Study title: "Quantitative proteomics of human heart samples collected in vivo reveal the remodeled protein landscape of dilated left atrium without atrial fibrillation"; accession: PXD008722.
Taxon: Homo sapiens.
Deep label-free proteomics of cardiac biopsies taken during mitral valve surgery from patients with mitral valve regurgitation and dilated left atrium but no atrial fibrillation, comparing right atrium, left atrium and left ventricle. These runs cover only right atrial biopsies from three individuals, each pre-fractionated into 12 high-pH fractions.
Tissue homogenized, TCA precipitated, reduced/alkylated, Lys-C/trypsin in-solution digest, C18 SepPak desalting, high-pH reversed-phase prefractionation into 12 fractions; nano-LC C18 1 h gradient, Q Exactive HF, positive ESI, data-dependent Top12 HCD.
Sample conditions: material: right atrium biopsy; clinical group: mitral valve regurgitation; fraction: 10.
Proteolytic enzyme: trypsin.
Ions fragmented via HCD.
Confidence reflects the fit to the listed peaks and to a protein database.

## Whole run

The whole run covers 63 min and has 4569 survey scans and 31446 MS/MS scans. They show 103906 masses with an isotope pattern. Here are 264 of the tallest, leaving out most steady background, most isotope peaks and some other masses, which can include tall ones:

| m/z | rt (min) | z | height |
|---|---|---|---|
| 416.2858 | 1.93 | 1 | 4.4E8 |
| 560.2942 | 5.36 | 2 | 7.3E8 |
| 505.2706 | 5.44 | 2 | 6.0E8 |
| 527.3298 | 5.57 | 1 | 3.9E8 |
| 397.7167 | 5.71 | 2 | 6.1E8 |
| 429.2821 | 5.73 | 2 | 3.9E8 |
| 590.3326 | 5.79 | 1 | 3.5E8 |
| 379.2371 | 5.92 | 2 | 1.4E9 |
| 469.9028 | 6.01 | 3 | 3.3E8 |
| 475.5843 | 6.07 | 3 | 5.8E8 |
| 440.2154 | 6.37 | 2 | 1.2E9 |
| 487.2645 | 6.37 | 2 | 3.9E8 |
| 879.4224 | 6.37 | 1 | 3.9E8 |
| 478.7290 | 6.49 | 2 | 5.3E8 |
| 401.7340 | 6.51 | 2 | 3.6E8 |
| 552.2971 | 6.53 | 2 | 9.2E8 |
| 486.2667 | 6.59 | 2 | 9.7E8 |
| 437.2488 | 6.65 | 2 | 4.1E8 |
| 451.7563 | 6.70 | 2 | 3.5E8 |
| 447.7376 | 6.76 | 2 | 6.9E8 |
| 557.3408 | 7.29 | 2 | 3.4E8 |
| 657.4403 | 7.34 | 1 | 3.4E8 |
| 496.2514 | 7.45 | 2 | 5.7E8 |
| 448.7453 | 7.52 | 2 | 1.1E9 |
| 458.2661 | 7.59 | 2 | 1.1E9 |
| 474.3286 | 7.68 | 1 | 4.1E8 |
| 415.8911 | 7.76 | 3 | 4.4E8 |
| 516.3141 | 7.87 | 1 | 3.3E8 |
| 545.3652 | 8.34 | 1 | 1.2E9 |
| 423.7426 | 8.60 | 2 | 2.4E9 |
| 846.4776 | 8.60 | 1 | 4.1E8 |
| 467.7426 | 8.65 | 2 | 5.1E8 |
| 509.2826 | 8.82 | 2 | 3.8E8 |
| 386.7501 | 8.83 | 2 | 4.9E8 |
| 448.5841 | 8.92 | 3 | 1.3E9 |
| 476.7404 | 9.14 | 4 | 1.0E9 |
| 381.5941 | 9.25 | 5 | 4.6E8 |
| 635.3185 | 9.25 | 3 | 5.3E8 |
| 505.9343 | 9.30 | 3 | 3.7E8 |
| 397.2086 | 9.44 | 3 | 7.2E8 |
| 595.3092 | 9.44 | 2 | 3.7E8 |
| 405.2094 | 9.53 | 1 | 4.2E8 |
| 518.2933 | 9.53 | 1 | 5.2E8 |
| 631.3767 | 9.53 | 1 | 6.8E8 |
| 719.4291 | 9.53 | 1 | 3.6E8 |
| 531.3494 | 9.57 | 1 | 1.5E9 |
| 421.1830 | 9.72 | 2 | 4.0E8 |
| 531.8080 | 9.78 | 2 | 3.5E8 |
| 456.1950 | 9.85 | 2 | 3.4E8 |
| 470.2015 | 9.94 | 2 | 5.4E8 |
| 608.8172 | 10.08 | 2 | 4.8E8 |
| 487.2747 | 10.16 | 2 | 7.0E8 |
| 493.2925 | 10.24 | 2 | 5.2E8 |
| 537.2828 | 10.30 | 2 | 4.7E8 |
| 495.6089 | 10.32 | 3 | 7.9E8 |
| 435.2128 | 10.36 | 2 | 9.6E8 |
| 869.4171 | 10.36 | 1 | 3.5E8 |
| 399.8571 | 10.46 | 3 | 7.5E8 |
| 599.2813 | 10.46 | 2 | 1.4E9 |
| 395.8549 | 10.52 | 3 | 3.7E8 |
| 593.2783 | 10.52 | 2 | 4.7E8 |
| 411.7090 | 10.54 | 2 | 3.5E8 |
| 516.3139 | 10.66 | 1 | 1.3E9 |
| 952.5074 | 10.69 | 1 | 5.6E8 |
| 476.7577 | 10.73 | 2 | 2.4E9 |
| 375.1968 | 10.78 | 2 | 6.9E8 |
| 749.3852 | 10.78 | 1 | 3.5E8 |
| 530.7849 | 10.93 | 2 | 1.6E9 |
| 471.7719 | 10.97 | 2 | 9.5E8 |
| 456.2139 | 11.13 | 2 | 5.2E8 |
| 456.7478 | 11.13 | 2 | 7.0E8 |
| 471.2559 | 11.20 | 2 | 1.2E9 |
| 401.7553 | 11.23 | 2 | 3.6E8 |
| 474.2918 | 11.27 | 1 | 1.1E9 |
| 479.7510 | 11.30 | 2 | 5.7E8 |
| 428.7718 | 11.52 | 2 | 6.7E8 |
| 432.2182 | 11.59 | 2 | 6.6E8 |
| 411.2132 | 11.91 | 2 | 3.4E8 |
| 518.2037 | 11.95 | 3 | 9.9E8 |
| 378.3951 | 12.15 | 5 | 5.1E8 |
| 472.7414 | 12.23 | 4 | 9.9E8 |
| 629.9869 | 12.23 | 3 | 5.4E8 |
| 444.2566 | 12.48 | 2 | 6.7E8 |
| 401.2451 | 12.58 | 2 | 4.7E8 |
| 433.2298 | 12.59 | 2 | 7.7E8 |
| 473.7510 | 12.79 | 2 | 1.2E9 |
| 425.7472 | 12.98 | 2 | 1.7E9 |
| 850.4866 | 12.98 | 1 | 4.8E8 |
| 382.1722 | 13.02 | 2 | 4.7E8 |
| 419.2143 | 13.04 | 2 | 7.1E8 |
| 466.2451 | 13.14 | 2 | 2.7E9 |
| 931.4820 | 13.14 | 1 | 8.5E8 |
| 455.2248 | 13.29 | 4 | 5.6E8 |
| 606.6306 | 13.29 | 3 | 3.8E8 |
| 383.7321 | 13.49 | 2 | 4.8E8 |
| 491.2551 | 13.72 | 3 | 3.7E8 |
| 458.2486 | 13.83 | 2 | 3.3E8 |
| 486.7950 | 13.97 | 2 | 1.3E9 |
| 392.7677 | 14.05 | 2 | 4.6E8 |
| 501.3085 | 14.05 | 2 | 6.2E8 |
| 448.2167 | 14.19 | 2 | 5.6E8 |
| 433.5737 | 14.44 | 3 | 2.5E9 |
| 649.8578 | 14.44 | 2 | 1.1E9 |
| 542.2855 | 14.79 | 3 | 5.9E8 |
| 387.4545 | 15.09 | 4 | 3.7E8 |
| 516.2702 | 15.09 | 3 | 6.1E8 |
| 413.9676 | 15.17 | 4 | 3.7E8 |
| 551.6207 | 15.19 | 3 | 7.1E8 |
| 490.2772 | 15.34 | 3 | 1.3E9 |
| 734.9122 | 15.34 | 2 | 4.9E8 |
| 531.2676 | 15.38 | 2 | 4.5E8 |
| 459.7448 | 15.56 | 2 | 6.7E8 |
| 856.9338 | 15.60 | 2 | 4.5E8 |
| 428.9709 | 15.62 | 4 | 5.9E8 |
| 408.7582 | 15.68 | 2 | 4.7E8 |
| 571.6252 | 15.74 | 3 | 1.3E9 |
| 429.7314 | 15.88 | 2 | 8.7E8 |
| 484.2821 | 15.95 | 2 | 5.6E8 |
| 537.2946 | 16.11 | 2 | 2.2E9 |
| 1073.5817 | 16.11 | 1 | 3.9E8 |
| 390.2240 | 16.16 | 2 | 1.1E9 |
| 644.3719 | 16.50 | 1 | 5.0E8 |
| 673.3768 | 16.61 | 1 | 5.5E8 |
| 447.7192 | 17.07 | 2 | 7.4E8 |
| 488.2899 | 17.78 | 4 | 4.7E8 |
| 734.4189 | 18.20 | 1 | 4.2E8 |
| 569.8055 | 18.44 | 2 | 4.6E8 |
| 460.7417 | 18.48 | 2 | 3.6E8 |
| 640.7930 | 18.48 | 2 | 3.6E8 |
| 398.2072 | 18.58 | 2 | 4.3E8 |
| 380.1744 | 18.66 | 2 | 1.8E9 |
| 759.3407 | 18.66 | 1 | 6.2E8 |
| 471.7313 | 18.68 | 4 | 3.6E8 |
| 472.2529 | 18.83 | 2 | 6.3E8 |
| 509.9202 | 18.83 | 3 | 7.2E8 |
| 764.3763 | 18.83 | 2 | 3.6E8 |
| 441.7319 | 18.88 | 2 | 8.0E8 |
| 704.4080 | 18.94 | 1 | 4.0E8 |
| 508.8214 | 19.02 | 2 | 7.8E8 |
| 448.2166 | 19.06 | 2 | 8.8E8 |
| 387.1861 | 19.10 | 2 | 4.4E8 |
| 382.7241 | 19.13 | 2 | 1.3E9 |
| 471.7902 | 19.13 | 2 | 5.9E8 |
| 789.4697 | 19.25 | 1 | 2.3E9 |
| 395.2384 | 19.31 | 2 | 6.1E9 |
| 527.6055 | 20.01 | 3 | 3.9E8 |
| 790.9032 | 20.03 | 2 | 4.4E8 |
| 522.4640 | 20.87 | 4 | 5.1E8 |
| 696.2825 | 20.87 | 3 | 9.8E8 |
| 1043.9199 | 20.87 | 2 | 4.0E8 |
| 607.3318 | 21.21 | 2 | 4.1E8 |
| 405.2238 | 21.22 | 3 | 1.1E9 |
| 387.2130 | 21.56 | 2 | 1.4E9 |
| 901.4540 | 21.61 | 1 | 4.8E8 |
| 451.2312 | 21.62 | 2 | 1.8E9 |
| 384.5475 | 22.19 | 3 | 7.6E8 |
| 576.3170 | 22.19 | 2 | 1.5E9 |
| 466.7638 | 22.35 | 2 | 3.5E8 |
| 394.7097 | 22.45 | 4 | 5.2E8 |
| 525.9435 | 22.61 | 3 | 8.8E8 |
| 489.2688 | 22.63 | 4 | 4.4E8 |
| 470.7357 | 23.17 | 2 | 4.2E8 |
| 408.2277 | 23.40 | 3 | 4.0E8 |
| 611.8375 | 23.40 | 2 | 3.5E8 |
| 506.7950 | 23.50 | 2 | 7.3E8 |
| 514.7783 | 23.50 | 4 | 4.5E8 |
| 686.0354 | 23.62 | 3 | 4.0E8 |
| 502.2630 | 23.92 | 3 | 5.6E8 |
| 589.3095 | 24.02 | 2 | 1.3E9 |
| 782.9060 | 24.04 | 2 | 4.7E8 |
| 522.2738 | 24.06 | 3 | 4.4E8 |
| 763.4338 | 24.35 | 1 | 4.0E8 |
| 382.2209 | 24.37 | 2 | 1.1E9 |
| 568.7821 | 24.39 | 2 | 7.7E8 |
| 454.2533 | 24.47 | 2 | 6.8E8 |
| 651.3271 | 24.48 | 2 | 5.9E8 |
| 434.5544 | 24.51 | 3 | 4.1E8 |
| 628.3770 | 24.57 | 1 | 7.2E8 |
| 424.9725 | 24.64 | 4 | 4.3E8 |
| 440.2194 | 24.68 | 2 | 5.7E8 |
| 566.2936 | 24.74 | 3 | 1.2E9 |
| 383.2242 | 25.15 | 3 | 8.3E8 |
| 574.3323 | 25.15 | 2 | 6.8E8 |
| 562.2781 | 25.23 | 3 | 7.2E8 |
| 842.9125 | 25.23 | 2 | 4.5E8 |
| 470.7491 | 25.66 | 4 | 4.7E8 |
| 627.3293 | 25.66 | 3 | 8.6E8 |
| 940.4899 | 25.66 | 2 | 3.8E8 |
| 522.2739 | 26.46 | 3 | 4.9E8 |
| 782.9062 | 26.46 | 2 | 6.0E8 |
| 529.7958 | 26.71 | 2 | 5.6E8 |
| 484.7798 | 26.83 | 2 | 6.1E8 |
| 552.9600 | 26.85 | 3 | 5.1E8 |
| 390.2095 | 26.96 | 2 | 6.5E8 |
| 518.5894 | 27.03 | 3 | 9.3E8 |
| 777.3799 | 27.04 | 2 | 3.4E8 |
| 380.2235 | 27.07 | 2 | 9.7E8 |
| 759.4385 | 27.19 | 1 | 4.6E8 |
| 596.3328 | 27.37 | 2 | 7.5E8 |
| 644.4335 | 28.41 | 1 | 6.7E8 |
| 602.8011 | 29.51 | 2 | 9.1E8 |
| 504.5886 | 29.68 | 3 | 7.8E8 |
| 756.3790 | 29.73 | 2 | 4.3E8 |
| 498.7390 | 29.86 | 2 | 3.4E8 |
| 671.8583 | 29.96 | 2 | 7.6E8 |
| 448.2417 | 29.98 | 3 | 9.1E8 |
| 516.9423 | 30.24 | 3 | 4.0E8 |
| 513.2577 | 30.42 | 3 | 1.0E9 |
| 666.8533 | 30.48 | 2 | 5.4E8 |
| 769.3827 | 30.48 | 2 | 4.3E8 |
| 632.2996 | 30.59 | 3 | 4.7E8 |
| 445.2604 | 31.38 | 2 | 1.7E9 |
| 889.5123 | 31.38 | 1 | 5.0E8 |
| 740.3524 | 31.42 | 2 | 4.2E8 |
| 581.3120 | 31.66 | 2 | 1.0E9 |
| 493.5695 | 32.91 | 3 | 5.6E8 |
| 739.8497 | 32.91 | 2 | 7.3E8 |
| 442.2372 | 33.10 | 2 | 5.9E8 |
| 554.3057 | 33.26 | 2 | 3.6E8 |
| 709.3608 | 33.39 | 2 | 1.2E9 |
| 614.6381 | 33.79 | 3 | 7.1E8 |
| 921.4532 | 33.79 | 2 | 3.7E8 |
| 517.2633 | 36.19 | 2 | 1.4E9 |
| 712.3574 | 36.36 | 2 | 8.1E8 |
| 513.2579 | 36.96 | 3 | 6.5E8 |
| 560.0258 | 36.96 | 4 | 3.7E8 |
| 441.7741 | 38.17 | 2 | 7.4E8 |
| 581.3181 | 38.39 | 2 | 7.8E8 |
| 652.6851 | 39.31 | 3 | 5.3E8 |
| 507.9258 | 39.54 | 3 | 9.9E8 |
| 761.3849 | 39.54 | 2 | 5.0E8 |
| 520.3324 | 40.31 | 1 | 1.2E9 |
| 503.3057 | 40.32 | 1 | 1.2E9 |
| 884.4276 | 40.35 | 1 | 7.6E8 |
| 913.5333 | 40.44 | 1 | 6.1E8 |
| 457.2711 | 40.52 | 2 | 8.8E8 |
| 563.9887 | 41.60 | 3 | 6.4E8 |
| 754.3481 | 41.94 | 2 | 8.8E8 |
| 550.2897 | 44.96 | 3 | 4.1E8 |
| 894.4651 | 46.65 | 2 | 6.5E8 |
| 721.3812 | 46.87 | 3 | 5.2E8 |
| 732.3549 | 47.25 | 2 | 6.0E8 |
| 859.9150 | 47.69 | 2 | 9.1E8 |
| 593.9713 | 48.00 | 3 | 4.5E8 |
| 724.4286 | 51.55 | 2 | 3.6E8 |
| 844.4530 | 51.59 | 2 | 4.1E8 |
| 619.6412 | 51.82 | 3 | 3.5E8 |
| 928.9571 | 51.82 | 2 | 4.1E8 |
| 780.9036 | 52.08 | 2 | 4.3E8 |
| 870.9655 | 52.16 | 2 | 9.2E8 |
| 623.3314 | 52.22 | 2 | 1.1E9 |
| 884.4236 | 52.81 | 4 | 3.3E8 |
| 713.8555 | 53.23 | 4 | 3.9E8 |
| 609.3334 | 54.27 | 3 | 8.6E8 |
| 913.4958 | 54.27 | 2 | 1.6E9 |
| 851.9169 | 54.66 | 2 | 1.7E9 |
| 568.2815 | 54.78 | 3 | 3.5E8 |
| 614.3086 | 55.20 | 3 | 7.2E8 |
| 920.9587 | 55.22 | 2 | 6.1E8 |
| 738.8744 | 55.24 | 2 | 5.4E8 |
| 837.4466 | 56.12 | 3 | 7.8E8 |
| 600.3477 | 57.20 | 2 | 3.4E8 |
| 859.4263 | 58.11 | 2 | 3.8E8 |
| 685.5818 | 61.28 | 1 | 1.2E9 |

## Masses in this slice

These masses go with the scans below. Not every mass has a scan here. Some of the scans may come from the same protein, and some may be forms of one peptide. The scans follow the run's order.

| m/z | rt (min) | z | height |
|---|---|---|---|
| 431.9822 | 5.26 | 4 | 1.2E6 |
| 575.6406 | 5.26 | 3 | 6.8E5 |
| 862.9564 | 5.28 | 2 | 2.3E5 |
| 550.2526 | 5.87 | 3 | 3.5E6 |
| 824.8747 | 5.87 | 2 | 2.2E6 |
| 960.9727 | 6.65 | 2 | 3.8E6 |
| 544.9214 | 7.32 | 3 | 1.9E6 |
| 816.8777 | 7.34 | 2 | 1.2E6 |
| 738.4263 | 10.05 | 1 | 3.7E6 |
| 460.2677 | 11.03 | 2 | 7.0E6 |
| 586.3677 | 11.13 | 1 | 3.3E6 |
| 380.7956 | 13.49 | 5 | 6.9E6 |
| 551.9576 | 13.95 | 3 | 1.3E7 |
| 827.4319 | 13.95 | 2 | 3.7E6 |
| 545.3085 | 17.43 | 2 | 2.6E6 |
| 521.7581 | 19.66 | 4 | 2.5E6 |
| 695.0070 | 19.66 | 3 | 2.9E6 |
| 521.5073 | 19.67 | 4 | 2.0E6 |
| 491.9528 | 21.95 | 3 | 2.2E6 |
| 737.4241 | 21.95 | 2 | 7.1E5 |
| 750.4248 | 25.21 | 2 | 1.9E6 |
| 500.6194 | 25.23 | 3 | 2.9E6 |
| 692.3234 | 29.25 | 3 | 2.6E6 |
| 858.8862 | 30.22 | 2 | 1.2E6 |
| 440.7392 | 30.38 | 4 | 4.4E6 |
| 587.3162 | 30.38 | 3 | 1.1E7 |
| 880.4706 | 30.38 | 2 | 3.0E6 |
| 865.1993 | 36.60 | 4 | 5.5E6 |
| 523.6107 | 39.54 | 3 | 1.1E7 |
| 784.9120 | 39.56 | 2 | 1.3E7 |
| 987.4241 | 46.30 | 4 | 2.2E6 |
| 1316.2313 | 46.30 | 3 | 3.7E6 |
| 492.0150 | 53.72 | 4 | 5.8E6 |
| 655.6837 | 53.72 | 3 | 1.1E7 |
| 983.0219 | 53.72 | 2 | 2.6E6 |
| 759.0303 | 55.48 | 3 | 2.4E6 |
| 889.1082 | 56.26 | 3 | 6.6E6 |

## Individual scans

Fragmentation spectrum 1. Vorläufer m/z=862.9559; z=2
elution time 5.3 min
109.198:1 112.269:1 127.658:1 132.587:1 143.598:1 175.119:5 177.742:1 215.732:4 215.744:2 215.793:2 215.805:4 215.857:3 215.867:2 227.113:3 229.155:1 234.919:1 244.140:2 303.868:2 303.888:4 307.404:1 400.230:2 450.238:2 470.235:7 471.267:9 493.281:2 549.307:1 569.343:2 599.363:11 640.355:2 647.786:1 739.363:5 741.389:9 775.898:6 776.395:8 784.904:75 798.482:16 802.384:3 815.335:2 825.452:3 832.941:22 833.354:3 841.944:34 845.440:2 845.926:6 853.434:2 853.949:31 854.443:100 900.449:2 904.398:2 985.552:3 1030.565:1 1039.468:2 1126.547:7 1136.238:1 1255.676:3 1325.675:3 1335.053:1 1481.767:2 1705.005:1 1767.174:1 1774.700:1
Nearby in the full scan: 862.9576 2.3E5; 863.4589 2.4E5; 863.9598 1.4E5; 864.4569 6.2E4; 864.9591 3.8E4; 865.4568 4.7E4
Interpreted peaks:
175.12,y1 +R
400.23,y3 +PQ
599.36,y5 +AK
825.45,y7 +PE
1255.68,y10 +HHR
1481.77,y12 +PE
741.39,y12^2
244.14,b2 +SR
470.24,b4 +PE
900.45,b7 +HHR
1126.55,b9 +PE
1325.68,b11 +AK
775.90,b13^2 +PQ
227.11,b2-17
853.95,precursor-18^2
854.44,precursor-17^2
776.40,b13^2+i
Rank 1: SRPEHHRPEAKPQR
Est. probability: 0.90

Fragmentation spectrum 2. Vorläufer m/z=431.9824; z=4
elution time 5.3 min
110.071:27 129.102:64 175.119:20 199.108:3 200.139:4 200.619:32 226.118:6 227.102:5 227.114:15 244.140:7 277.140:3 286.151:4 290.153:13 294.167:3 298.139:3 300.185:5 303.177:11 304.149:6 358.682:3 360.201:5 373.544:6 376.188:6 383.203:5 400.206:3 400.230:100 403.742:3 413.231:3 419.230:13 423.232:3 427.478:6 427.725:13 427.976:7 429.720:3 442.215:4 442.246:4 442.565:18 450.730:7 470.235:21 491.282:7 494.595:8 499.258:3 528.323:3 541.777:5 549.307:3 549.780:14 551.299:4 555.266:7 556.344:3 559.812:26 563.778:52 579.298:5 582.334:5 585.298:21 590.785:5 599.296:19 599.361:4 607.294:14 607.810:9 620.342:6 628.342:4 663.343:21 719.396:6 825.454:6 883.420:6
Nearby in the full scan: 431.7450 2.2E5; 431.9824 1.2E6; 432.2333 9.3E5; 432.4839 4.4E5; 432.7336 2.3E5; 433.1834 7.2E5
The same neutral mass as scan 1, in a different charge state and at about the same time. Recurring here: scan 1's b2, b4, y1, y3, y5 and y7.
Interpreted peaks:
175.12,y1 +R
303.18,y2 +Q
400.23,y3 +P
200.62,y3^2
528.32,y4 +K
599.36,y5 +A
300.19,y5^2
825.45,y7 +PE
413.23,y7^2
491.28,y8^2 +R
559.81,y9^2 +H
373.54,y9^3
628.34,y10^2 +H
419.23,y10^3
494.60,y12^3 +PE
244.14,b2 +SR
470.24,b4 +PE
607.29,b5 +H
304.15,b5^2
450.73,b7^2 +HR
499.26,b8^2 +P
563.78,b9^2 +E
376.19,b9^3
599.30,b10^2 +A
663.34,b11^2 +K
442.57,b11^3
286.15,y2-17
383.20,y3-17
582.33,y5-17
551.30,y9-17^2
227.11,b2-17
883.42,b7-17
442.22,b7-17^2
555.27,b9-17^2
590.79,b10-17^2
579.30,a5
427.48,precursor-18^4
427.73,precursor-17^4
199.11,int. PE-28
200.14,int. AK
226.12,int. PQ
227.10,int. PE
294.17,int. HR
298.14,int. PEA
110.07,H immonium
427.98,precursor-17^4+i
Rank 1: SRPEHHRPEAKPQR
Est. probability: 0.99

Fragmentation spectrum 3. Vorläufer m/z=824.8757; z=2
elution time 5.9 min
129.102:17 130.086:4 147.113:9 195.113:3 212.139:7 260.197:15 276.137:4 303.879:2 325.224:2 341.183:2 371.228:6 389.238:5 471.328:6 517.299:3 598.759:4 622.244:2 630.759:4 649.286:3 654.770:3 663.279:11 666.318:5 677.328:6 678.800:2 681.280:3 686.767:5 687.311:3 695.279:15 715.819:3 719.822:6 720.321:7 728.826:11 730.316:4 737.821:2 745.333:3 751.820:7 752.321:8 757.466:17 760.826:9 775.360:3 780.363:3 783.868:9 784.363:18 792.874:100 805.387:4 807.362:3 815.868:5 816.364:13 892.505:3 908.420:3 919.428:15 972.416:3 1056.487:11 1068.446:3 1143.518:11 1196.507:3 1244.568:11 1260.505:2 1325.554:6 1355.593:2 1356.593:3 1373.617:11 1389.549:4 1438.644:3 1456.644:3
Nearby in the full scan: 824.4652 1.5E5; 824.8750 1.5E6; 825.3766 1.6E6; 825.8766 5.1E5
Interpreted peaks:
147.11,y1 +K
260.20,y2 +L
389.24,y3 +E
517.30,y4 +Q
677.33,y5 +C[+57.0215]
805.39,y6 +Q
919.43,y7 +N
1056.49,y8 +H
1143.52,y9 +S
1244.57,y10 +T
1373.62,y11 +E
687.31,y11^2
760.83,y12^2 +M[+15.9949]
276.14,b2 +KM[+15.9949]
730.32,b6
972.42,b8 +NQ
1260.51,b10 +C[+57.0215]Q
630.76,b10^2
1389.55,b11 +E
695.28,b11^2
751.82,b12^2 +L
129.10,y1-18
130.09,y1-17
371.23,y3-18
1355.59,y11-18
1356.59,y11-17
678.80,y11-17^2
1456.64,y12-64
728.83,y12-64^2
212.14,b2-64
341.18,b3-64
666.32,b6-64
780.36,b7-64
908.42,b8-64
1068.45,b9-64
1196.51,b10-64
622.24,b10-17^2
1325.55,b11-64
686.77,b11-17^2
1438.64,b12-64
792.87,precursor-64^2
815.87,precursor-18^2
816.36,precursor-17^2
752.32,b12^2+i
Rank 1: KM[+15.9949]ETSHNQC[+57.0215]QELK
Est. probability: 0.99

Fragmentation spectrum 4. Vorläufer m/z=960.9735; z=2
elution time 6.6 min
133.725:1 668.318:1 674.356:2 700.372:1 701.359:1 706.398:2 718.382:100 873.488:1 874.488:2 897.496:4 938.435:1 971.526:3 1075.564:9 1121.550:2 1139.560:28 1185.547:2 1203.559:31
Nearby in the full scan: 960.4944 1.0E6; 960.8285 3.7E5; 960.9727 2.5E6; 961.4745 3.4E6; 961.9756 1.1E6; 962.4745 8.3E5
Interpreted peaks: none
Rank 1: no peptide assigned

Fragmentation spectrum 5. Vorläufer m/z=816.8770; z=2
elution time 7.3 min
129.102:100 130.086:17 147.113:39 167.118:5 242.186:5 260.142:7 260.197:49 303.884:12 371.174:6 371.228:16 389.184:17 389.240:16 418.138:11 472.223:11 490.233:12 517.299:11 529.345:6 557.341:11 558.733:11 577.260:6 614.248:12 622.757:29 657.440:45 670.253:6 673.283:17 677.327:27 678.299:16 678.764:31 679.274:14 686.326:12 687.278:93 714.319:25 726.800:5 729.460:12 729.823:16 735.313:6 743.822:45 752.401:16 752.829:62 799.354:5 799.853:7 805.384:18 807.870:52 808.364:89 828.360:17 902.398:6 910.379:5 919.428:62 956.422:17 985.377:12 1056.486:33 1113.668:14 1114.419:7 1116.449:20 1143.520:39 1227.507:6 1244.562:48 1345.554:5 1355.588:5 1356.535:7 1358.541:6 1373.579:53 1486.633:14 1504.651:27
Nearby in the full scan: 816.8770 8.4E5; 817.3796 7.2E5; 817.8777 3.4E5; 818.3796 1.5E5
Against scan 3, the neutral mass is about 16.00 Da lighter. Recurring here: that scan's y3, y4, y5, y6, y7, y8, y9 and y10. Shifted by that mass, divided by the ion's charge: scan 3's b2 to 260.14, b6 to 714.32, b8 to 956.42, b10^2 to 622.76, b11^2 to 687.28.
Interpreted peaks:
147.11,y1 +K
260.20,y2 +L
389.24,y3 +E
517.30,y4 +Q
677.33,y5 +C[+57.0215]
805.38,y6 +Q
919.43,y7 +N
1056.49,y8 +H
1143.52,y9 +S
1244.56,y10 +T
1504.65,y12 +ME
752.83,y12^2
260.14,b2 +KM
389.18,b3 +E
490.23,b4 +T
577.26,b5 +S
714.32,b6 +H
828.36,b7 +N
956.42,b8 +Q
1116.45,b9 +C[+57.0215]
558.73,b9^2
622.76,b10^2 +Q
687.28,b11^2 +E
1486.63,b12 +L
743.82,b12^2
129.10,y1-18
130.09,y1-17
242.19,y2-18
371.23,y3-18
902.40,y7-17
1355.59,y11-18
678.30,y11-18^2
371.17,b3-18
472.22,b4-18
614.25,b10-17^2
1356.54,b11-17
678.76,b11-17^2
735.31,b12-17^2
686.33,a6
807.87,precursor-18^2
808.36,precursor-17^2
418.14,int. C[+57.0215]QE
Rank 1: KMETSHNQC[+57.0215]QELK
Est. probability: 0.99

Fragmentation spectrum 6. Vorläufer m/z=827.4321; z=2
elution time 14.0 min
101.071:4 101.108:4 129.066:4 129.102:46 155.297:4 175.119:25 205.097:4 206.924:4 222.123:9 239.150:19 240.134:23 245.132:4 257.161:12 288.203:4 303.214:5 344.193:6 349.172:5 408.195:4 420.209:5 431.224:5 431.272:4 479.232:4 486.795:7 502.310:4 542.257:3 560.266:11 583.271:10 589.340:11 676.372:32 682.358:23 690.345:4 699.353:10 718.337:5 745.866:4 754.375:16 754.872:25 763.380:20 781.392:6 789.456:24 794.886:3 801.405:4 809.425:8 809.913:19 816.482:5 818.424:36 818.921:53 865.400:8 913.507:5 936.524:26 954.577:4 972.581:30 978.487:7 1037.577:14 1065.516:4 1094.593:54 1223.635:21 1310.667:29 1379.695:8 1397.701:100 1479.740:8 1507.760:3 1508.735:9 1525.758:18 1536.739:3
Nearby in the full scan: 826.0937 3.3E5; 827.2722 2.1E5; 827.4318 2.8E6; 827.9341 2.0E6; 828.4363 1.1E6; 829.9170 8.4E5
Interpreted peaks:
175.12,y1 +R
303.21,y2 +K
431.27,y3 +Q
502.31,y4 +A
589.34,y5 +S
676.37,y6 +S
789.46,y7 +L
936.52,y8 +F
1037.58,y9 +T
1094.59,y10 +G
1223.64,y11 +E
1310.67,y12 +S
1397.70,y13 +S
699.35,y13^2
1525.76,y14 +Q
763.38,y14^2
257.16,b2 +KQ
344.19,b3 +S
431.22,b4 +S
560.27,b5 +E
718.34,b7 +GT
865.40,b8 +F
978.49,b9 +L
1065.52,b10 +S
1479.74,b14
1379.70,y13-18
690.35,y13-18^2
1507.76,y14-18
1508.74,y14-17
754.38,y14-18^2
754.87,y14-17^2
239.15,b2-18
240.13,b2-17
542.26,b5-18
101.11,a1
818.42,precursor-18^2
818.92,precursor-17^2
101.07,Q immonium
Rank 1: KQSSEGTFLSSAQKR
Est. probability: 0.99

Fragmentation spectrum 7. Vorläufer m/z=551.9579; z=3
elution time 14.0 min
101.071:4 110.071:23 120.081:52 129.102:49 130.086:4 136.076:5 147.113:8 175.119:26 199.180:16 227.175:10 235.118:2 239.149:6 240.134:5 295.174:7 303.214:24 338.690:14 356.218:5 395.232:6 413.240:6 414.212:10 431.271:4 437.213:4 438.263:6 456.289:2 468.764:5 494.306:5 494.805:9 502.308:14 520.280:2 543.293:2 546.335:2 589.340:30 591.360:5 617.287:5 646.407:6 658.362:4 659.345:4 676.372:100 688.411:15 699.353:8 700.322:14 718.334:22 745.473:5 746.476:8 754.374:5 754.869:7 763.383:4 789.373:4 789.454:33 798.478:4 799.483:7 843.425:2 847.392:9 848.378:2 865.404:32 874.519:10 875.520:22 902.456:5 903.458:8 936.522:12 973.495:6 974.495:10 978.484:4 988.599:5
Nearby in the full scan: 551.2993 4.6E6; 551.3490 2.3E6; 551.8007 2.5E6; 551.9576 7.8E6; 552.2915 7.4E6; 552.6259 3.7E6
Same neutral mass as scan 6, at another charge and at about the same time. Shared peaks include that scan's y3, y4, y5, y6, y7, y8, y13^2 and y14^2.
Interpreted peaks:
175.12,y1 +R
303.21,y2 +K
431.27,y3 +Q
502.31,y4 +A
589.34,y5 +S
295.17,y5^2
676.37,y6 +S
338.69,y6^2
789.45,y7 +L
395.23,y7^2
936.52,y8 +F
468.76,y8^2
699.35,y13^2
763.38,y14^2 +Q
617.29,b6
718.33,b7 +T
865.40,b8 +F
978.48,b9 +L
658.36,y6-18
659.35,y6-17
754.37,y14-18^2
754.87,y14-17^2
239.15,b2-18
240.13,b2-17
120.08,b2-18^2
700.32,b7-18
847.39,b8-18
848.38,b8-17
101.07,Q immonium
Rank 1: KQSSEGTFLSSAQKR
Est. probability: 0.99

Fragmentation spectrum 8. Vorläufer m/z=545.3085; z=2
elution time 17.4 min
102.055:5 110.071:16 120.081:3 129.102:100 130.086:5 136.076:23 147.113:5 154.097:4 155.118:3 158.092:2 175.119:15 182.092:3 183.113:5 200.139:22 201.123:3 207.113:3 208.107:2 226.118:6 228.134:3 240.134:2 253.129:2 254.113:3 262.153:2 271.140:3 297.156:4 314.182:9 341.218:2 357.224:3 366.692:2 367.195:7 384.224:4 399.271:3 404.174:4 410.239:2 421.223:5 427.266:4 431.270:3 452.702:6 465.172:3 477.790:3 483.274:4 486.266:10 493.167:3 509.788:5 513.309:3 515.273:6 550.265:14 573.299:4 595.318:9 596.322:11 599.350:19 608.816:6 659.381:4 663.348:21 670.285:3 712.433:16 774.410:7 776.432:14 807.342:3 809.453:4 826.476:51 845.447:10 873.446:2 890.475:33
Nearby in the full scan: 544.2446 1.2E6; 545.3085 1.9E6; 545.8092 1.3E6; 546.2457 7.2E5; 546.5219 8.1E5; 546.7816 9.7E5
Interpreted peaks:
175.12,y1 +R
421.22,y3 +VM[+15.9949]
550.27,y4 +E
663.35,y5 +I
776.43,y6 +L
890.48,y7 +N
509.79,y8^2 +K
200.14,b2 +AK
314.18,b3 +N
427.27,b4 +L
158.09,y1-17
357.22,y3-64
486.27,y4-64
599.35,y5-64
712.43,y6-64
826.48,y7-64
873.45,y7-17
477.79,y8-64^2
183.11,b2-17
297.16,b3-17
410.24,b4-17
399.27,a4
513.31,precursor-64^2
341.22,int. NLI
102.06,E immonium
Rank 1: AKNLIEVM[+15.9949]R
Est. probability: 0.99

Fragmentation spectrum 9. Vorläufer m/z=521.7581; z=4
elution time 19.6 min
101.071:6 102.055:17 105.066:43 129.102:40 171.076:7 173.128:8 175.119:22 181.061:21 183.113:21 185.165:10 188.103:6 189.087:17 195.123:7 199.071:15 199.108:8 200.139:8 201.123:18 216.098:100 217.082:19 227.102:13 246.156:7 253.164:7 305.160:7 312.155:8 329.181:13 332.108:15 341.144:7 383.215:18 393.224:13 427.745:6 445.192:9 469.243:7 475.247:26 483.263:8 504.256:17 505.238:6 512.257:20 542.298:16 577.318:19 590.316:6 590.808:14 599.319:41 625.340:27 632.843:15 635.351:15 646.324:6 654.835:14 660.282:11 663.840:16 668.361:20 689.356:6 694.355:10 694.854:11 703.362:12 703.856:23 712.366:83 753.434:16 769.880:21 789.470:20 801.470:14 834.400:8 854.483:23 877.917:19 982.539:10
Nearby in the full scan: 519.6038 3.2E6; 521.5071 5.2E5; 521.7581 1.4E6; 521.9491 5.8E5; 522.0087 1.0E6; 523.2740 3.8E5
Interpreted peaks:
175.12,y1 +R
246.16,y2 +A
383.22,y3 +H
512.26,y4 +E
625.34,y5 +L
753.43,y6 +K
854.48,y7 +T
427.75,y7^2
982.54,y8 +Q
542.30,y9^2 +T
599.32,y10^2 +N
663.84,y11^2 +E
712.37,y12^2 +P
475.25,y12^3
769.88,y13^2 +D
834.40,y14^2 +E
877.92,y15^2 +S
216.10,b2 +SQ
329.18,b3 +I
660.28,b6 +SED
483.26,y8-17^2
590.32,y10-18^2
590.81,y10-17^2
654.84,y11-18^2
703.36,y12-18^2
703.86,y12-17^2
199.07,b2-17
312.16,b3-17
188.10,a2
173.13,int. IS-28
183.11,int. IS-18
189.09,int. SE-28
199.11,int. PE-28
201.12,int. IS
217.08,int. SE
227.10,int. PE
332.11,int. SED
341.14,int. PEN
445.19,int. ISED
101.07,Q immonium
102.06,E immonium
Rank 1: SQISEDPENTQTKLEHAR selected as M+1
Est. probability: 0.99

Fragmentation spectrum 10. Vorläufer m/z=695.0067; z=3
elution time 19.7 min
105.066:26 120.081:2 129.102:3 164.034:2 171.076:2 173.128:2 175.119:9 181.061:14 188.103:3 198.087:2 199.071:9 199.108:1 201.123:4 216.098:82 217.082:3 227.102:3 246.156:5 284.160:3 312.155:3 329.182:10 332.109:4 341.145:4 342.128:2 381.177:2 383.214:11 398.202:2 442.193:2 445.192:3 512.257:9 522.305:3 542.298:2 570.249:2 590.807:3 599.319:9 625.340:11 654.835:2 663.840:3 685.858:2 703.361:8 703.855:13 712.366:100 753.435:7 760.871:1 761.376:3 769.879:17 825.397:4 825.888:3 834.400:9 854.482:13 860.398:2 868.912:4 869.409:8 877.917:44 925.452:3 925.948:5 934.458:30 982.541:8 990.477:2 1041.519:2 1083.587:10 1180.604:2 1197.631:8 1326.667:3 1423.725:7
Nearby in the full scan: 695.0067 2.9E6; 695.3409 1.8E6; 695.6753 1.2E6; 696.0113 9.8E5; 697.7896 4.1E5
Interpreted peaks:
175.12,y1 +R
246.16,y2 +A
383.21,y3 +H
512.26,y4 +E
625.34,y5 +L
753.44,y6 +K
854.48,y7 +T
982.54,y8 +Q
1083.59,y9 +T
542.30,y9^2
1197.63,y10 +N
599.32,y10^2
1326.67,y11 +E
663.84,y11^2
1423.73,y12 +P
712.37,y12^2
769.88,y13^2 +D
834.40,y14^2 +E
877.92,y15^2 +S
934.46,y16^2 +I
216.10,b2 +SQ
329.18,b3 +I
1180.60,y10-17
590.81,y10-17^2
654.84,y11-18^2
703.36,y12-18^2
703.86,y12-17^2
760.87,y13-18^2
825.40,y14-18^2
825.89,y14-17^2
868.91,y15-18^2
869.41,y15-17^2
925.45,y16-18^2
925.95,y16-17^2
198.09,b2-18
199.07,b2-17
312.16,b3-17
398.20,b4-18
188.10,a2
173.13,int. IS-28
199.11,int. PE-28
201.12,int. IS
217.08,int. SE
227.10,int. PE
332.11,int. SED
341.15,int. PEN
342.13,int. EDP
442.19,int. PENT
445.19,int. ISED
570.25,int. PENTQ
761.38,y13-18^2+i
Rank 1: SQISEDPENTQTKLEHAR
Est. probability: 0.99

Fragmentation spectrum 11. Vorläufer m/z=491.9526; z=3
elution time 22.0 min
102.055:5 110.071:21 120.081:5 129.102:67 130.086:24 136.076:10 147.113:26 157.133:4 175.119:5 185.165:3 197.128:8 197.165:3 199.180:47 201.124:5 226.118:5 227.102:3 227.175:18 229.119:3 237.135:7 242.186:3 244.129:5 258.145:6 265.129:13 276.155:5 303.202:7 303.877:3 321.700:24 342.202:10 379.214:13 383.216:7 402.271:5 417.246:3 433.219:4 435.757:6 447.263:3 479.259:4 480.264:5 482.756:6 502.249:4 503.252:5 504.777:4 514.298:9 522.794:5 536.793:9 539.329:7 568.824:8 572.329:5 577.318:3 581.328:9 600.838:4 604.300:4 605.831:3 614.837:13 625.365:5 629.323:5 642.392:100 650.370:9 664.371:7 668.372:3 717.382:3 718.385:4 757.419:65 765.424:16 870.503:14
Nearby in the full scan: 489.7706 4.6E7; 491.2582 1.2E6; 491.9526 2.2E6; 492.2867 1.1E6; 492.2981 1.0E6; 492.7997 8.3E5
Interpreted peaks:
147.11,y1 +K
303.20,y3 +GV
402.27,y4 +V
539.33,y5 +H
668.37,y6 +E
765.42,y7 +P
383.22,y7^2
447.26,y8^2 +K
504.78,y9^2 +D
568.82,y10^2 +K
625.37,y11^2 +L
417.25,y11^3
581.33,b5
536.79,b9^2
614.84,b11^2 +VG
664.37,b12^2 +V
129.10,y1-18
130.09,y1-17
577.32,b10-18^2
605.83,b11-18^2
197.13,a2
102.06,E immonium
110.07,H immonium
Rank 1: [-17.0265]-QLLKDKPEHVGVK
Est. probability: 0.99

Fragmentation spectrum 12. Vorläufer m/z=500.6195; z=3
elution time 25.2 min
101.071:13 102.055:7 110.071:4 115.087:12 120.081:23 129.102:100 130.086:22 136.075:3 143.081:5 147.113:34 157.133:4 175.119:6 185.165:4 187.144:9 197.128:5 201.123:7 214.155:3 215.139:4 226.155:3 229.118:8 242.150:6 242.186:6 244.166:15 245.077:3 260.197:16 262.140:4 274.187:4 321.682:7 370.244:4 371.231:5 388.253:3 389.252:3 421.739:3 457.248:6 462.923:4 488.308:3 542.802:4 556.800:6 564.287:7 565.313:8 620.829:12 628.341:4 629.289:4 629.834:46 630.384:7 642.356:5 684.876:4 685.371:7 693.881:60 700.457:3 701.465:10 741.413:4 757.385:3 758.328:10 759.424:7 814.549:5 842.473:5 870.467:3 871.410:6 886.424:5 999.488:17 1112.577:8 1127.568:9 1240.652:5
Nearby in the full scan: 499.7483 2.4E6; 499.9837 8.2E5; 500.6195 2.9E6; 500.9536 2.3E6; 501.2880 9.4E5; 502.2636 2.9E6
Interpreted peaks:
147.11,y1 +K
260.20,y2 +L
388.25,y3 +Q
630.38,y5 +EL
759.42,y6 +E
565.31,y9^2 +RDV
629.83,y10^2 +E
693.88,y11^2 +K
462.92,y11^3
242.19,b2 +LK
371.23,b3 +E
642.36,b5 +RD
321.68,b5^2
870.47,b7 +VE
556.80,b9^2 +EL
1240.65,b10 +Q
620.83,b10^2
129.10,y1-18
130.09,y1-17
370.24,y3-18
684.88,y11-18^2
685.37,y11-17^2
842.47,a7
201.12,int. VE-28
214.16,int. LQ-28
229.12,int. VE
242.15,int. LQ
101.07,Q immonium
102.06,E immonium
Rank 1: LKERDVEELQLK
Est. probability: 0.99

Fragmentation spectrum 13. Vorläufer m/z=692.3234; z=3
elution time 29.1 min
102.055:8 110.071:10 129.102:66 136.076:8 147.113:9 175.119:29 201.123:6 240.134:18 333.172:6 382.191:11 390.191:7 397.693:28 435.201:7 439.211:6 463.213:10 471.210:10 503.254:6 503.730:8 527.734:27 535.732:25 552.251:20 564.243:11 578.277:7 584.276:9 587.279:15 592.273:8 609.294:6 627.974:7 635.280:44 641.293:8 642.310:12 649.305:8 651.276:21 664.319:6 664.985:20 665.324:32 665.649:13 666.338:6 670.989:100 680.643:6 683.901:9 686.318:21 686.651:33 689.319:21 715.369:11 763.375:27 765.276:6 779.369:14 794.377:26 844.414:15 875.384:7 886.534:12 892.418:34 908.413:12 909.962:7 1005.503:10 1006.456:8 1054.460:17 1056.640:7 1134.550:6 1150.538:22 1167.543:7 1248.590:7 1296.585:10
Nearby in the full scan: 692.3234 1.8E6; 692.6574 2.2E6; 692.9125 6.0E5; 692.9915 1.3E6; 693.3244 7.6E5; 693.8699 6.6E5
Interpreted peaks:
175.12,y1 +R
435.20,y3 +ME
564.24,y4 +E
635.28,y5 +A
763.38,y6 +K
382.19,y6^2
892.42,y7 +E
1005.50,y8 +L
503.25,y8^2
1134.55,y9 +E
641.29,y10^2 +M[+15.9949]
649.31,y15^3
552.25,b4
333.17,b5^2 +L
794.38,b6 +E
397.69,b6^2
471.21,b7^2 +M[+15.9949]
535.73,b8^2 +E
592.27,b9^2 +L
875.38,y7-17
609.29,y10-64^2
1006.46,b8-64
1248.59,b10-64
102.06,a1
670.99,precursor-64^3
686.32,precursor-18^3
686.65,precursor-17^3
110.07,H immonium
Rank 1: EREHLEM[+15.9949]ELEKAEMER
Est. probability: 0.98

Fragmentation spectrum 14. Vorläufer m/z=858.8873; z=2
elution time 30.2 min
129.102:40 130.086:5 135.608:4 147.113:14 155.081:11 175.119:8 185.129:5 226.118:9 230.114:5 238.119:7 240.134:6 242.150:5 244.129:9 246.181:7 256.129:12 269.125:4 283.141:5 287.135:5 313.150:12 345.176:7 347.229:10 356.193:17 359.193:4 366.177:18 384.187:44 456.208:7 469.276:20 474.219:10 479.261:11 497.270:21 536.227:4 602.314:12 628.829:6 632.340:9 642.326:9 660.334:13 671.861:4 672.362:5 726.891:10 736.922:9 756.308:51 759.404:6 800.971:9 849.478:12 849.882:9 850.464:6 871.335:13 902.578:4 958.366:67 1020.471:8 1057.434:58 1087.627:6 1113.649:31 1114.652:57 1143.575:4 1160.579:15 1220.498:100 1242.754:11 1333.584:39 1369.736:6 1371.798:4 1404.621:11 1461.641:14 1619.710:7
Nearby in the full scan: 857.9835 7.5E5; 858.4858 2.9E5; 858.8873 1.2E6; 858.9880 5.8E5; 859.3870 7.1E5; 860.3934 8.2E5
Interpreted peaks:
175.12,y1 +R
536.23,y4 +C[+57.0215]NS
756.31,y6 +GY
871.34,y7 +D
958.37,y8 +S
1057.43,y9 +V
1220.50,y10 +Y
1333.58,y11 +I
1404.62,y12 +A
1461.64,y13 +G
1619.71,y15 +GT
155.08,b2 +PG
256.13,b3 +T
313.15,b4 +G
384.19,b5 +A
497.27,b6 +I
660.33,b7 +Y
759.40,b8 +V
238.12,b3-18
366.18,b5-18
479.26,b6-18
642.33,b7-18
356.19,a5
469.28,a6
632.34,a7
849.88,precursor-18^2
185.13,int. AI
230.11,int. TGA
242.15,int. GAI
287.14,int. GTGA
Rank 1: PGTGAIYVSDGYC[+57.0215]NSR
Est. probability: 0.99

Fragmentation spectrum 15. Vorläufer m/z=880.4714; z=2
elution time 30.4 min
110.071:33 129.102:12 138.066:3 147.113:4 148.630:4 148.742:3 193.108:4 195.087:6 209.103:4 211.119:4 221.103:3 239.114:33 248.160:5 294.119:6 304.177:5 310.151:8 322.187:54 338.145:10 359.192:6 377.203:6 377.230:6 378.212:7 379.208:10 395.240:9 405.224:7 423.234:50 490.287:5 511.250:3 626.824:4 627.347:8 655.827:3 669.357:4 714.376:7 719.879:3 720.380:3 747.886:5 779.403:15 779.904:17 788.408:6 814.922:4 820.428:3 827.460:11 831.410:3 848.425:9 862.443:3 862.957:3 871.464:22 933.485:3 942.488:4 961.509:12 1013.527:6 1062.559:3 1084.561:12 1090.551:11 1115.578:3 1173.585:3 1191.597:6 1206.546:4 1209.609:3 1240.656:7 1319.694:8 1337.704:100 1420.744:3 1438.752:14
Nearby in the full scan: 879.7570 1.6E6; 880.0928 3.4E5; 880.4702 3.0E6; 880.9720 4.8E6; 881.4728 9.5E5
Interpreted peaks:
147.11,y1 +K
248.16,y2 +T
377.20,y3 +E
490.29,y4 +I
627.35,y5 +H
714.38,y6 +S
827.46,y7 +L
942.49,y8 +D
1013.53,y9 +A
1084.56,y10 +A
1240.66,y12 +GV
1337.70,y13 +P
669.36,y13^2
1438.75,y14 +T
719.88,y14^2
788.41,y15^2 +H
322.19,b3 +IAH
423.23,b4 +T
933.49,b10
129.10,y1-18
359.19,y3-18
1319.69,y13-18
1420.74,y14-18
779.40,y15-18^2
814.92,y16-18^2
304.18,b3-18
405.22,b4-18
1115.58,b12-18
626.82,b13-18^2
747.89,b15-18^2
395.24,a4
871.46,precursor-18^2
209.10,int. AH
211.12,int. HT-28
221.10,int. HT-18
239.11,int. HT
310.15,int. AHT
511.25,int. PGVAAD
110.07,H immonium
720.38,y14^2+i
779.90,y15-18^2+i
Rank 1: IAHTPGVAADLSHIETK
Est. probability: 0.99

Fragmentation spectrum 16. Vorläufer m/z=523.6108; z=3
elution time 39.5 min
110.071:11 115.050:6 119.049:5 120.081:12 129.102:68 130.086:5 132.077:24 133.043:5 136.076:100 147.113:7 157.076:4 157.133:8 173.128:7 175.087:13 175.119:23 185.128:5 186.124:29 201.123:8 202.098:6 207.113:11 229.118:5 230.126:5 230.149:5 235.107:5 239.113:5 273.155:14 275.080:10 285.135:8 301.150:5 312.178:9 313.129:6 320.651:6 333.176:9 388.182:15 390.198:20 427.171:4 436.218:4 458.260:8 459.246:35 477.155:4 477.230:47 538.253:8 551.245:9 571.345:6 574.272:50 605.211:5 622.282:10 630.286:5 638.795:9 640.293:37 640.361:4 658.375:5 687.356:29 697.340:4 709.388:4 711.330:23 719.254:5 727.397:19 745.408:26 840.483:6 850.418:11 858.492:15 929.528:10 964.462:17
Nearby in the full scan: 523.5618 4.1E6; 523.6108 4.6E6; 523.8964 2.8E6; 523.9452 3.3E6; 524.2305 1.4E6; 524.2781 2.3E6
Interpreted peaks:
333.18,y3 +KDA
390.20,y4 +G
477.23,y5 +S
640.29,y6 +Y
320.65,y6^2
711.33,y7 +A
230.15,b2 +TK
458.26,b4 +LD
571.35,b5 +L
658.38,b6 +S
745.41,b7 +S
858.49,b8 +L
929.53,b9 +A
622.28,y6-18
640.36,b6-18
727.40,b7-18
840.48,b8-18
273.16,int. SGK
301.15,int. GKD
388.18,int. SGKD
436.22,int. YSGK
136.08,Y immonium
Rank 1: TKLDLSSLAYSGKDA
Est. probability: 0.99

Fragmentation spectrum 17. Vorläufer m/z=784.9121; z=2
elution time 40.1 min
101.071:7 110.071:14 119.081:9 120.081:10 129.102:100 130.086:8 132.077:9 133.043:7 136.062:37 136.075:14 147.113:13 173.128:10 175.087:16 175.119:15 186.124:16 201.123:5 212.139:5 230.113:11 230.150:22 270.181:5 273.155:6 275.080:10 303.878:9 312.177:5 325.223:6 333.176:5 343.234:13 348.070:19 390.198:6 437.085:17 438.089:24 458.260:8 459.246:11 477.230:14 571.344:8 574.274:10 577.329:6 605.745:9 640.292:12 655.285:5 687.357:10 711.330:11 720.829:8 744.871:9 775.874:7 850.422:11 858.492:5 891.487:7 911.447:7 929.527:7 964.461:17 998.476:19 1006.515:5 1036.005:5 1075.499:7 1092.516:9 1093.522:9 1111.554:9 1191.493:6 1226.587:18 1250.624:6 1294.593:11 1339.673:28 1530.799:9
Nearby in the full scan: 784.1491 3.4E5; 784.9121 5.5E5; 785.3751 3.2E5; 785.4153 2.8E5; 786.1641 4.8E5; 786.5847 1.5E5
The same neutral mass as scan 16, at another charge. Shared peaks include scan 16's b5, b8, b9, y3, y4, y5, y6 and y7.
Interpreted peaks:
333.18,y3 +KDA
390.20,y4 +G
477.23,y5 +S
640.29,y6 +Y
711.33,y7 +A
911.45,y9 +SL
998.48,y10 +S
1111.55,y11 +L
1226.59,y12 +D
1339.67,y13 +L
230.15,b2 +TK
343.23,b3 +L
458.26,b4 +D
571.34,b5 +L
858.49,b8 +SSL
929.53,b9 +A
212.14,b2-18
325.22,b3-18
273.16,int. SGK
136.08,Y immonium
Rank 1: TKLDLSSLAYSGKDA
Est. probability: 0.99

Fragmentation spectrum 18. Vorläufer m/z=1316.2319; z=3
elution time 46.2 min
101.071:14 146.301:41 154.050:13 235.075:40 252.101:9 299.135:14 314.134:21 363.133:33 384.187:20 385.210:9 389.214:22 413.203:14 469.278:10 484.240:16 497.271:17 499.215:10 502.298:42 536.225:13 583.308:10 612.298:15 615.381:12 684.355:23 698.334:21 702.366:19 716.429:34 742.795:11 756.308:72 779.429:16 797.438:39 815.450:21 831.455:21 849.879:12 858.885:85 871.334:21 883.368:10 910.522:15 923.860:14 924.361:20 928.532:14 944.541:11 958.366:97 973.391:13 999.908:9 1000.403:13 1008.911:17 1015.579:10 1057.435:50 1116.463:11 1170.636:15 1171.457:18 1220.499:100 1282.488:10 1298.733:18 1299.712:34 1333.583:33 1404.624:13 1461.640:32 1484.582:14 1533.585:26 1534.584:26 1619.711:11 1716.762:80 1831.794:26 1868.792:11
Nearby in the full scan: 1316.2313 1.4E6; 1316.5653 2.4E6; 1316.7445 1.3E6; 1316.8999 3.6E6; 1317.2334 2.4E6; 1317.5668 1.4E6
Against scan 14, this peptide measures about 2229.91 Da heavier. Shared peaks include scan 14's y7, y8, y9, y10, y11, y12, y13 and y15.
Interpreted peaks:
536.23,y4
756.31,y6 +GY
871.33,y7 +D
958.37,y8 +S
1057.44,y9 +V
1220.50,y10 +Y
1333.58,y11 +I
1404.62,y12 +A
1461.64,y13 +G
1619.71,y15 +GT
1716.76,y16 +P
858.89,y16^2
1831.79,y17 +D
235.08,b2 +SM[+15.9949]
363.13,b3 +Q
1533.59,b13
923.86,b16^2 +PTD
973.39,b17^2 +V
1008.91,b18^2 +A
849.88,y16-18^2
299.14,b3-64
999.91,b18-18^2
1000.40,b18-17^2
314.13,int. PTD
384.19,int. PGTGA
385.21,int. DVAV
413.20,int. PTDV
484.24,int. PTDVA
497.27,int. PGTGAI
583.31,int. PTDVAV
101.07,Q immonium
924.36,b16^2+i
1534.58,b13+i
Rank 1: SM[+15.9949]QPGSDQNHFC[+57.0215]QPTDVAVDPGTGAIYVSDGYC[+57.0215]NSR
Est. probability: 0.99

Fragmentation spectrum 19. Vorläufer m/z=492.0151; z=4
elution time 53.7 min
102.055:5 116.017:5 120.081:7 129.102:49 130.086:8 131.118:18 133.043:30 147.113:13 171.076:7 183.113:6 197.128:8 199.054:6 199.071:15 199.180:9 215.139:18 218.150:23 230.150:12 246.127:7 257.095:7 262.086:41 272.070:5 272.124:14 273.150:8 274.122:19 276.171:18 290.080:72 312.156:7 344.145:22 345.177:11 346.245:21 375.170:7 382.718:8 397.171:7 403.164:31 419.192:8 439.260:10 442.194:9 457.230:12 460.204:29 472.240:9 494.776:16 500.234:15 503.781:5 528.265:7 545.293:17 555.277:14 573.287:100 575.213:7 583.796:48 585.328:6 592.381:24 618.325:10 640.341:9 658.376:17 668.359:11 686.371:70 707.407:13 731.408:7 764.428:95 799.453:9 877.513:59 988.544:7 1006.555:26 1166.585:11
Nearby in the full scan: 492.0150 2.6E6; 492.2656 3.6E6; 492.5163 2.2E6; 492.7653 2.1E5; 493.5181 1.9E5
Interpreted peaks:
147.11,y1 +K
218.15,y2 +A
346.25,y3 +K
592.38,y5 +VF
707.41,y6 +D
764.43,y7 +G
382.72,y7^2
877.51,y8 +I
439.26,y8^2
1006.56,y9 +E
503.78,y9^2
1166.59,y10 +C[+57.0215]
583.80,y10^2
640.34,y11^2 +I
230.15,b2 +TK
345.18,b3 +D
460.20,b4 +D
573.29,b5 +I
686.37,b6 +I
799.45,b7 +I
129.10,y1-18
130.09,y1-17
988.54,y9-18
494.78,y9-18^2
442.19,b4-18
555.28,b5-18
668.36,b6-18
545.29,a5
658.38,a6
246.13,int. IC[+57.0215]-28
262.09,int. C[+57.0215]E-28
272.07,int. C[+57.0215]E-18
272.12,int. GDV
274.12,int. IC[+57.0215]
276.17,int. FK
290.08,int. C[+57.0215]E
344.15,int. DDI
403.16,int. IC[+57.0215]E
419.19,int. GDVF
457.23,int. DDII
472.24,int. KDDI
102.06,E immonium
120.08,F immonium
133.04,C(cam) immonium
Rank 1: TKDDIIIC[+57.0215]EIGDVFKAK
Est. probability: 0.99

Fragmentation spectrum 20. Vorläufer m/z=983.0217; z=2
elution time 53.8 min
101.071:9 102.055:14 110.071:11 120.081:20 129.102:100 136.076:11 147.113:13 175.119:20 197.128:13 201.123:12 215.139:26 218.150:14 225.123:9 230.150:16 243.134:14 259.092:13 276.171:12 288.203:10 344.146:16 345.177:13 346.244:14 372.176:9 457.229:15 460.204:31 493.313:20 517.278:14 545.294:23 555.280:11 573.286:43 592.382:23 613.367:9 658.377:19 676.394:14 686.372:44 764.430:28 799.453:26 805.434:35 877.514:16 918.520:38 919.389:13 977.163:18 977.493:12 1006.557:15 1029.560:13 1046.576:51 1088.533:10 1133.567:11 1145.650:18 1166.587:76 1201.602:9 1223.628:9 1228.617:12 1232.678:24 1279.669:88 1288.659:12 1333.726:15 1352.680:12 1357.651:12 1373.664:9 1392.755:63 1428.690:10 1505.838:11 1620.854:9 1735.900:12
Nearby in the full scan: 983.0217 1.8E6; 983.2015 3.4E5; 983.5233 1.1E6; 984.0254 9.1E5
The same neutral mass as scan 19, in a different charge state and at about the same time. Shared peaks include that scan's y1, y2, y3, y5, y7, y8, y9 and y10.
Interpreted peaks:
147.11,y1 +K
218.15,y2 +A
346.24,y3 +K
493.31,y4 +F
592.38,y5 +V
764.43,y7 +GD
877.51,y8 +I
1006.56,y9 +E
1166.59,y10 +C[+57.0215]
1279.67,y11 +I
1392.76,y12 +I
1505.84,y13 +I
1620.85,y14 +D
1735.90,y15 +D
230.15,b2 +TK
345.18,b3 +D
460.20,b4 +D
573.29,b5 +I
686.37,b6 +I
799.45,b7 +I
1088.53,b9 +C[+57.0215]E
1201.60,b10 +I
1373.66,b12 +GD
129.10,y1-18
201.12,y2-17
555.28,b5-18
545.29,a5
658.38,a6
215.14,int. EI-28
225.12,int. EI-18
243.13,int. EI
276.17,int. FK
344.15,int. DDI
457.23,int. DDII
102.06,E immonium
120.08,F immonium
Rank 1: TKDDIIIC[+57.0215]EIGDVFKAK
Est. probability: 0.99

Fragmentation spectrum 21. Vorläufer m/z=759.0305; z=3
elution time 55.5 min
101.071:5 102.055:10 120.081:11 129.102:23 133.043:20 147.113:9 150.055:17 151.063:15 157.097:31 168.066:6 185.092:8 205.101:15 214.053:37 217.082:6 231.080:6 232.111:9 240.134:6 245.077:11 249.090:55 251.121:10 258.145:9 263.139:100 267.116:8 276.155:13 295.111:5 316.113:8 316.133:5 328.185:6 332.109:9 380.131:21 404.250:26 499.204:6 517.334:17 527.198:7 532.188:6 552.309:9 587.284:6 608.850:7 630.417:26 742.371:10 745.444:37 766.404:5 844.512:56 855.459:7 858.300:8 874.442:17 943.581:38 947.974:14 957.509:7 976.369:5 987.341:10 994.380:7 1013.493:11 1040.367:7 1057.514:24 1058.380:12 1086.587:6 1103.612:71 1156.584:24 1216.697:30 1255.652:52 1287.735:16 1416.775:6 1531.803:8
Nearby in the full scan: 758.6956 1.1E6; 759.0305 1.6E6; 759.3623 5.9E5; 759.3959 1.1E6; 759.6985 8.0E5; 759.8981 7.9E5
Interpreted peaks:
147.11,y1 +K
276.16,y2 +E
404.25,y3 +K
517.33,y4 +L
630.42,y5 +L
745.44,y6 +D
844.51,y7 +V
943.58,y8 +V
1103.61,y9 +C[+57.0215]
552.31,y9^2
1216.70,y10 +L
608.85,y10^2
1287.74,y11 +A
1416.78,y12 +E
1531.80,y13 +D
766.40,y13^2
874.44,y15^2 +SE
947.97,y16^2 +F
1013.49,y17^2 +M
249.09,b2 +TM[+15.9949]
380.13,b3 +M
527.20,b4 +F
858.30,b7 +SED
987.34,b8 +E
1058.38,b9 +A
129.10,y1-18
258.15,y2-18
1086.59,y9-17
185.09,b2-64
231.08,b2-18
316.13,b3-64
994.38,b9-64
1040.37,b9-18
499.20,a4
217.08,int. SE
245.08,int. ED
316.11,int. DEA
328.19,int. VDL
332.11,int. SED
102.06,E immonium
120.08,F immonium
133.04,C(cam) immonium
Rank 1: TM[+15.9949]MFSEDEALC[+57.0215]VVDLLKEK selected as M+1
Est. probability: 0.99

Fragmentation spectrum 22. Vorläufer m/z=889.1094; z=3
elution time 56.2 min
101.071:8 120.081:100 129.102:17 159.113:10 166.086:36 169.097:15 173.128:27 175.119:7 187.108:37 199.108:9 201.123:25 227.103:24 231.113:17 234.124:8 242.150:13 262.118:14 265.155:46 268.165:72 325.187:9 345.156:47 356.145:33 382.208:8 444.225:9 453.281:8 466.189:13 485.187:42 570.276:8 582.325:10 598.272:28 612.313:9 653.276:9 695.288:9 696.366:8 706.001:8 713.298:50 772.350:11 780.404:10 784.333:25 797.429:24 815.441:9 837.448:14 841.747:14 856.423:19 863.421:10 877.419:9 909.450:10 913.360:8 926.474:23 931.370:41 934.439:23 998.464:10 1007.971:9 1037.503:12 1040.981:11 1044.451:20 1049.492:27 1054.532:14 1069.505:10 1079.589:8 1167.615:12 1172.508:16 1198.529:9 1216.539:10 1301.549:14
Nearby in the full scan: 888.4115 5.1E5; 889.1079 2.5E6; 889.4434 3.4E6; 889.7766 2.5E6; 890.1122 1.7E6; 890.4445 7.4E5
Interpreted peaks: none
Rank 1: unassigned

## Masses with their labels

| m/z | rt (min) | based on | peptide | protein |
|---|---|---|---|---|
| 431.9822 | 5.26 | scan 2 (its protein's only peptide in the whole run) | SRPEHHRPEAKPQR | NRAC (rests on one peptide) |
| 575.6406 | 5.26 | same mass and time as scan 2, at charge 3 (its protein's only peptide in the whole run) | SRPEHHRPEAKPQR | NRAC (rests on one peptide) |
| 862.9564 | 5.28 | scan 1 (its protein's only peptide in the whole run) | SRPEHHRPEAKPQR | NRAC (rests on one peptide) |
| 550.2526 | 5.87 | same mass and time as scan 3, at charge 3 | KM[+15.9949]ETSHNQC[+57.0215]QELK | CLIP1 |
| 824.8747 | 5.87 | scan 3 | KM[+15.9949]ETSHNQC[+57.0215]QELK | CLIP1 |
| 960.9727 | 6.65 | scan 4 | no label | - |
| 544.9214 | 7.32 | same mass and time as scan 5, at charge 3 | KMETSHNQC[+57.0215]QELK | CLIP1 |
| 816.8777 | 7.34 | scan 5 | KMETSHNQC[+57.0215]QELK | CLIP1 |
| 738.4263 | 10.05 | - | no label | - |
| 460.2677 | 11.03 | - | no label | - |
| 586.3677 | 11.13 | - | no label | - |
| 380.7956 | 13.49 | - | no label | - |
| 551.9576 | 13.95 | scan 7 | KQSSEGTFLSSAQKR | TOM1L2 |
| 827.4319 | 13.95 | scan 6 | KQSSEGTFLSSAQKR | TOM1L2 |
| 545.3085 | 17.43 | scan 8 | AKNLIEVM[+15.9949]R | SAMM50 |
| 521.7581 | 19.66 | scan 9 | SQISEDPENTQTKLEHAR selected as M+1 | CLIP1 |
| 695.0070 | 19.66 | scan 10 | SQISEDPENTQTKLEHAR | CLIP1 |
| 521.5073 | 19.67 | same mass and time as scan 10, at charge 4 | SQISEDPENTQTKLEHAR | CLIP1 |
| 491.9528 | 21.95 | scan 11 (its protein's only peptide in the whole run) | [-17.0265]-QLLKDKPEHVGVK | ISCA1 (rests on one peptide) |
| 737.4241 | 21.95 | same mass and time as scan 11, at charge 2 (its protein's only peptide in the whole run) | [-17.0265]-QLLKDKPEHVGVK | ISCA1 (rests on one peptide) |
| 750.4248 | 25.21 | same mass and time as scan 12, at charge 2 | LKERDVEELQLK | CLIP1 |
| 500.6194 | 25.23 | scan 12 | LKERDVEELQLK | CLIP1 |
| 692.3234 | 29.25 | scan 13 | EREHLEM[+15.9949]ELEKAEMER | KTN1 |
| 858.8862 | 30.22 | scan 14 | PGTGAIYVSDGYC[+57.0215]NSR | PAM |
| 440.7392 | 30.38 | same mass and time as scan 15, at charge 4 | IAHTPGVAADLSHIETK | MDH2 |
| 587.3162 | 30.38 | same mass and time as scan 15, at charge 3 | IAHTPGVAADLSHIETK | MDH2 |
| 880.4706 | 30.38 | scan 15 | IAHTPGVAADLSHIETK | MDH2 |
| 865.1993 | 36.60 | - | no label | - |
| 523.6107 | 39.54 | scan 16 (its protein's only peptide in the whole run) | TKLDLSSLAYSGKDA | FXN (rests on one peptide) |
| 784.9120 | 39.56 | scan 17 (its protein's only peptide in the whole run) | TKLDLSSLAYSGKDA | FXN (rests on one peptide) |
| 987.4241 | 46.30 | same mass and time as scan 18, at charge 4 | SM[+15.9949]QPGSDQNHFC[+57.0215]QPTDVAVDPGTGAIYVSDGYC[+57.0215]NSR | PAM |
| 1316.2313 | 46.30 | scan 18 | SM[+15.9949]QPGSDQNHFC[+57.0215]QPTDVAVDPGTGAIYVSDGYC[+57.0215]NSR | PAM |
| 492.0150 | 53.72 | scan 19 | TKDDIIIC[+57.0215]EIGDVFKAK | SAMM50 |
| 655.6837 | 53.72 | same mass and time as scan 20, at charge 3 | TKDDIIIC[+57.0215]EIGDVFKAK | SAMM50 |
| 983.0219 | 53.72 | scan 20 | TKDDIIIC[+57.0215]EIGDVFKAK | SAMM50 |
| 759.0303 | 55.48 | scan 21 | TM[+15.9949]MFSEDEALC[+57.0215]VVDLLKEK selected as M+1 | KTN1 |
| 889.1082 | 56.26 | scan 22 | no label | - |

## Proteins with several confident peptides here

- Scans 3, 5, 9, 10 and 12: 3 peptides of CAP-Gly domain-containing linker protein 1 (CLIP1, P30622). These scans cover residues 459-476, 953-964 and 1014-1026 of its 1438 residues.
- Scans 8, 19 and 20: 2 peptides of Sorting and assembly machinery component 50 homolog (SAMM50, Q9Y512). These scans cover residues 58-81 of its 469 residues.
- Scans 13 and 21: 2 peptides of Kinectin (KTN1, Q86UP2). These scans cover residues 293-311 and 1205-1220 of its 1357 residues.
- Scans 14 and 18: 2 peptides of Peptidyl-glycine alpha-amidating monooxygenase (PAM, P19021). These scans cover residues 620-655 of its 973 residues.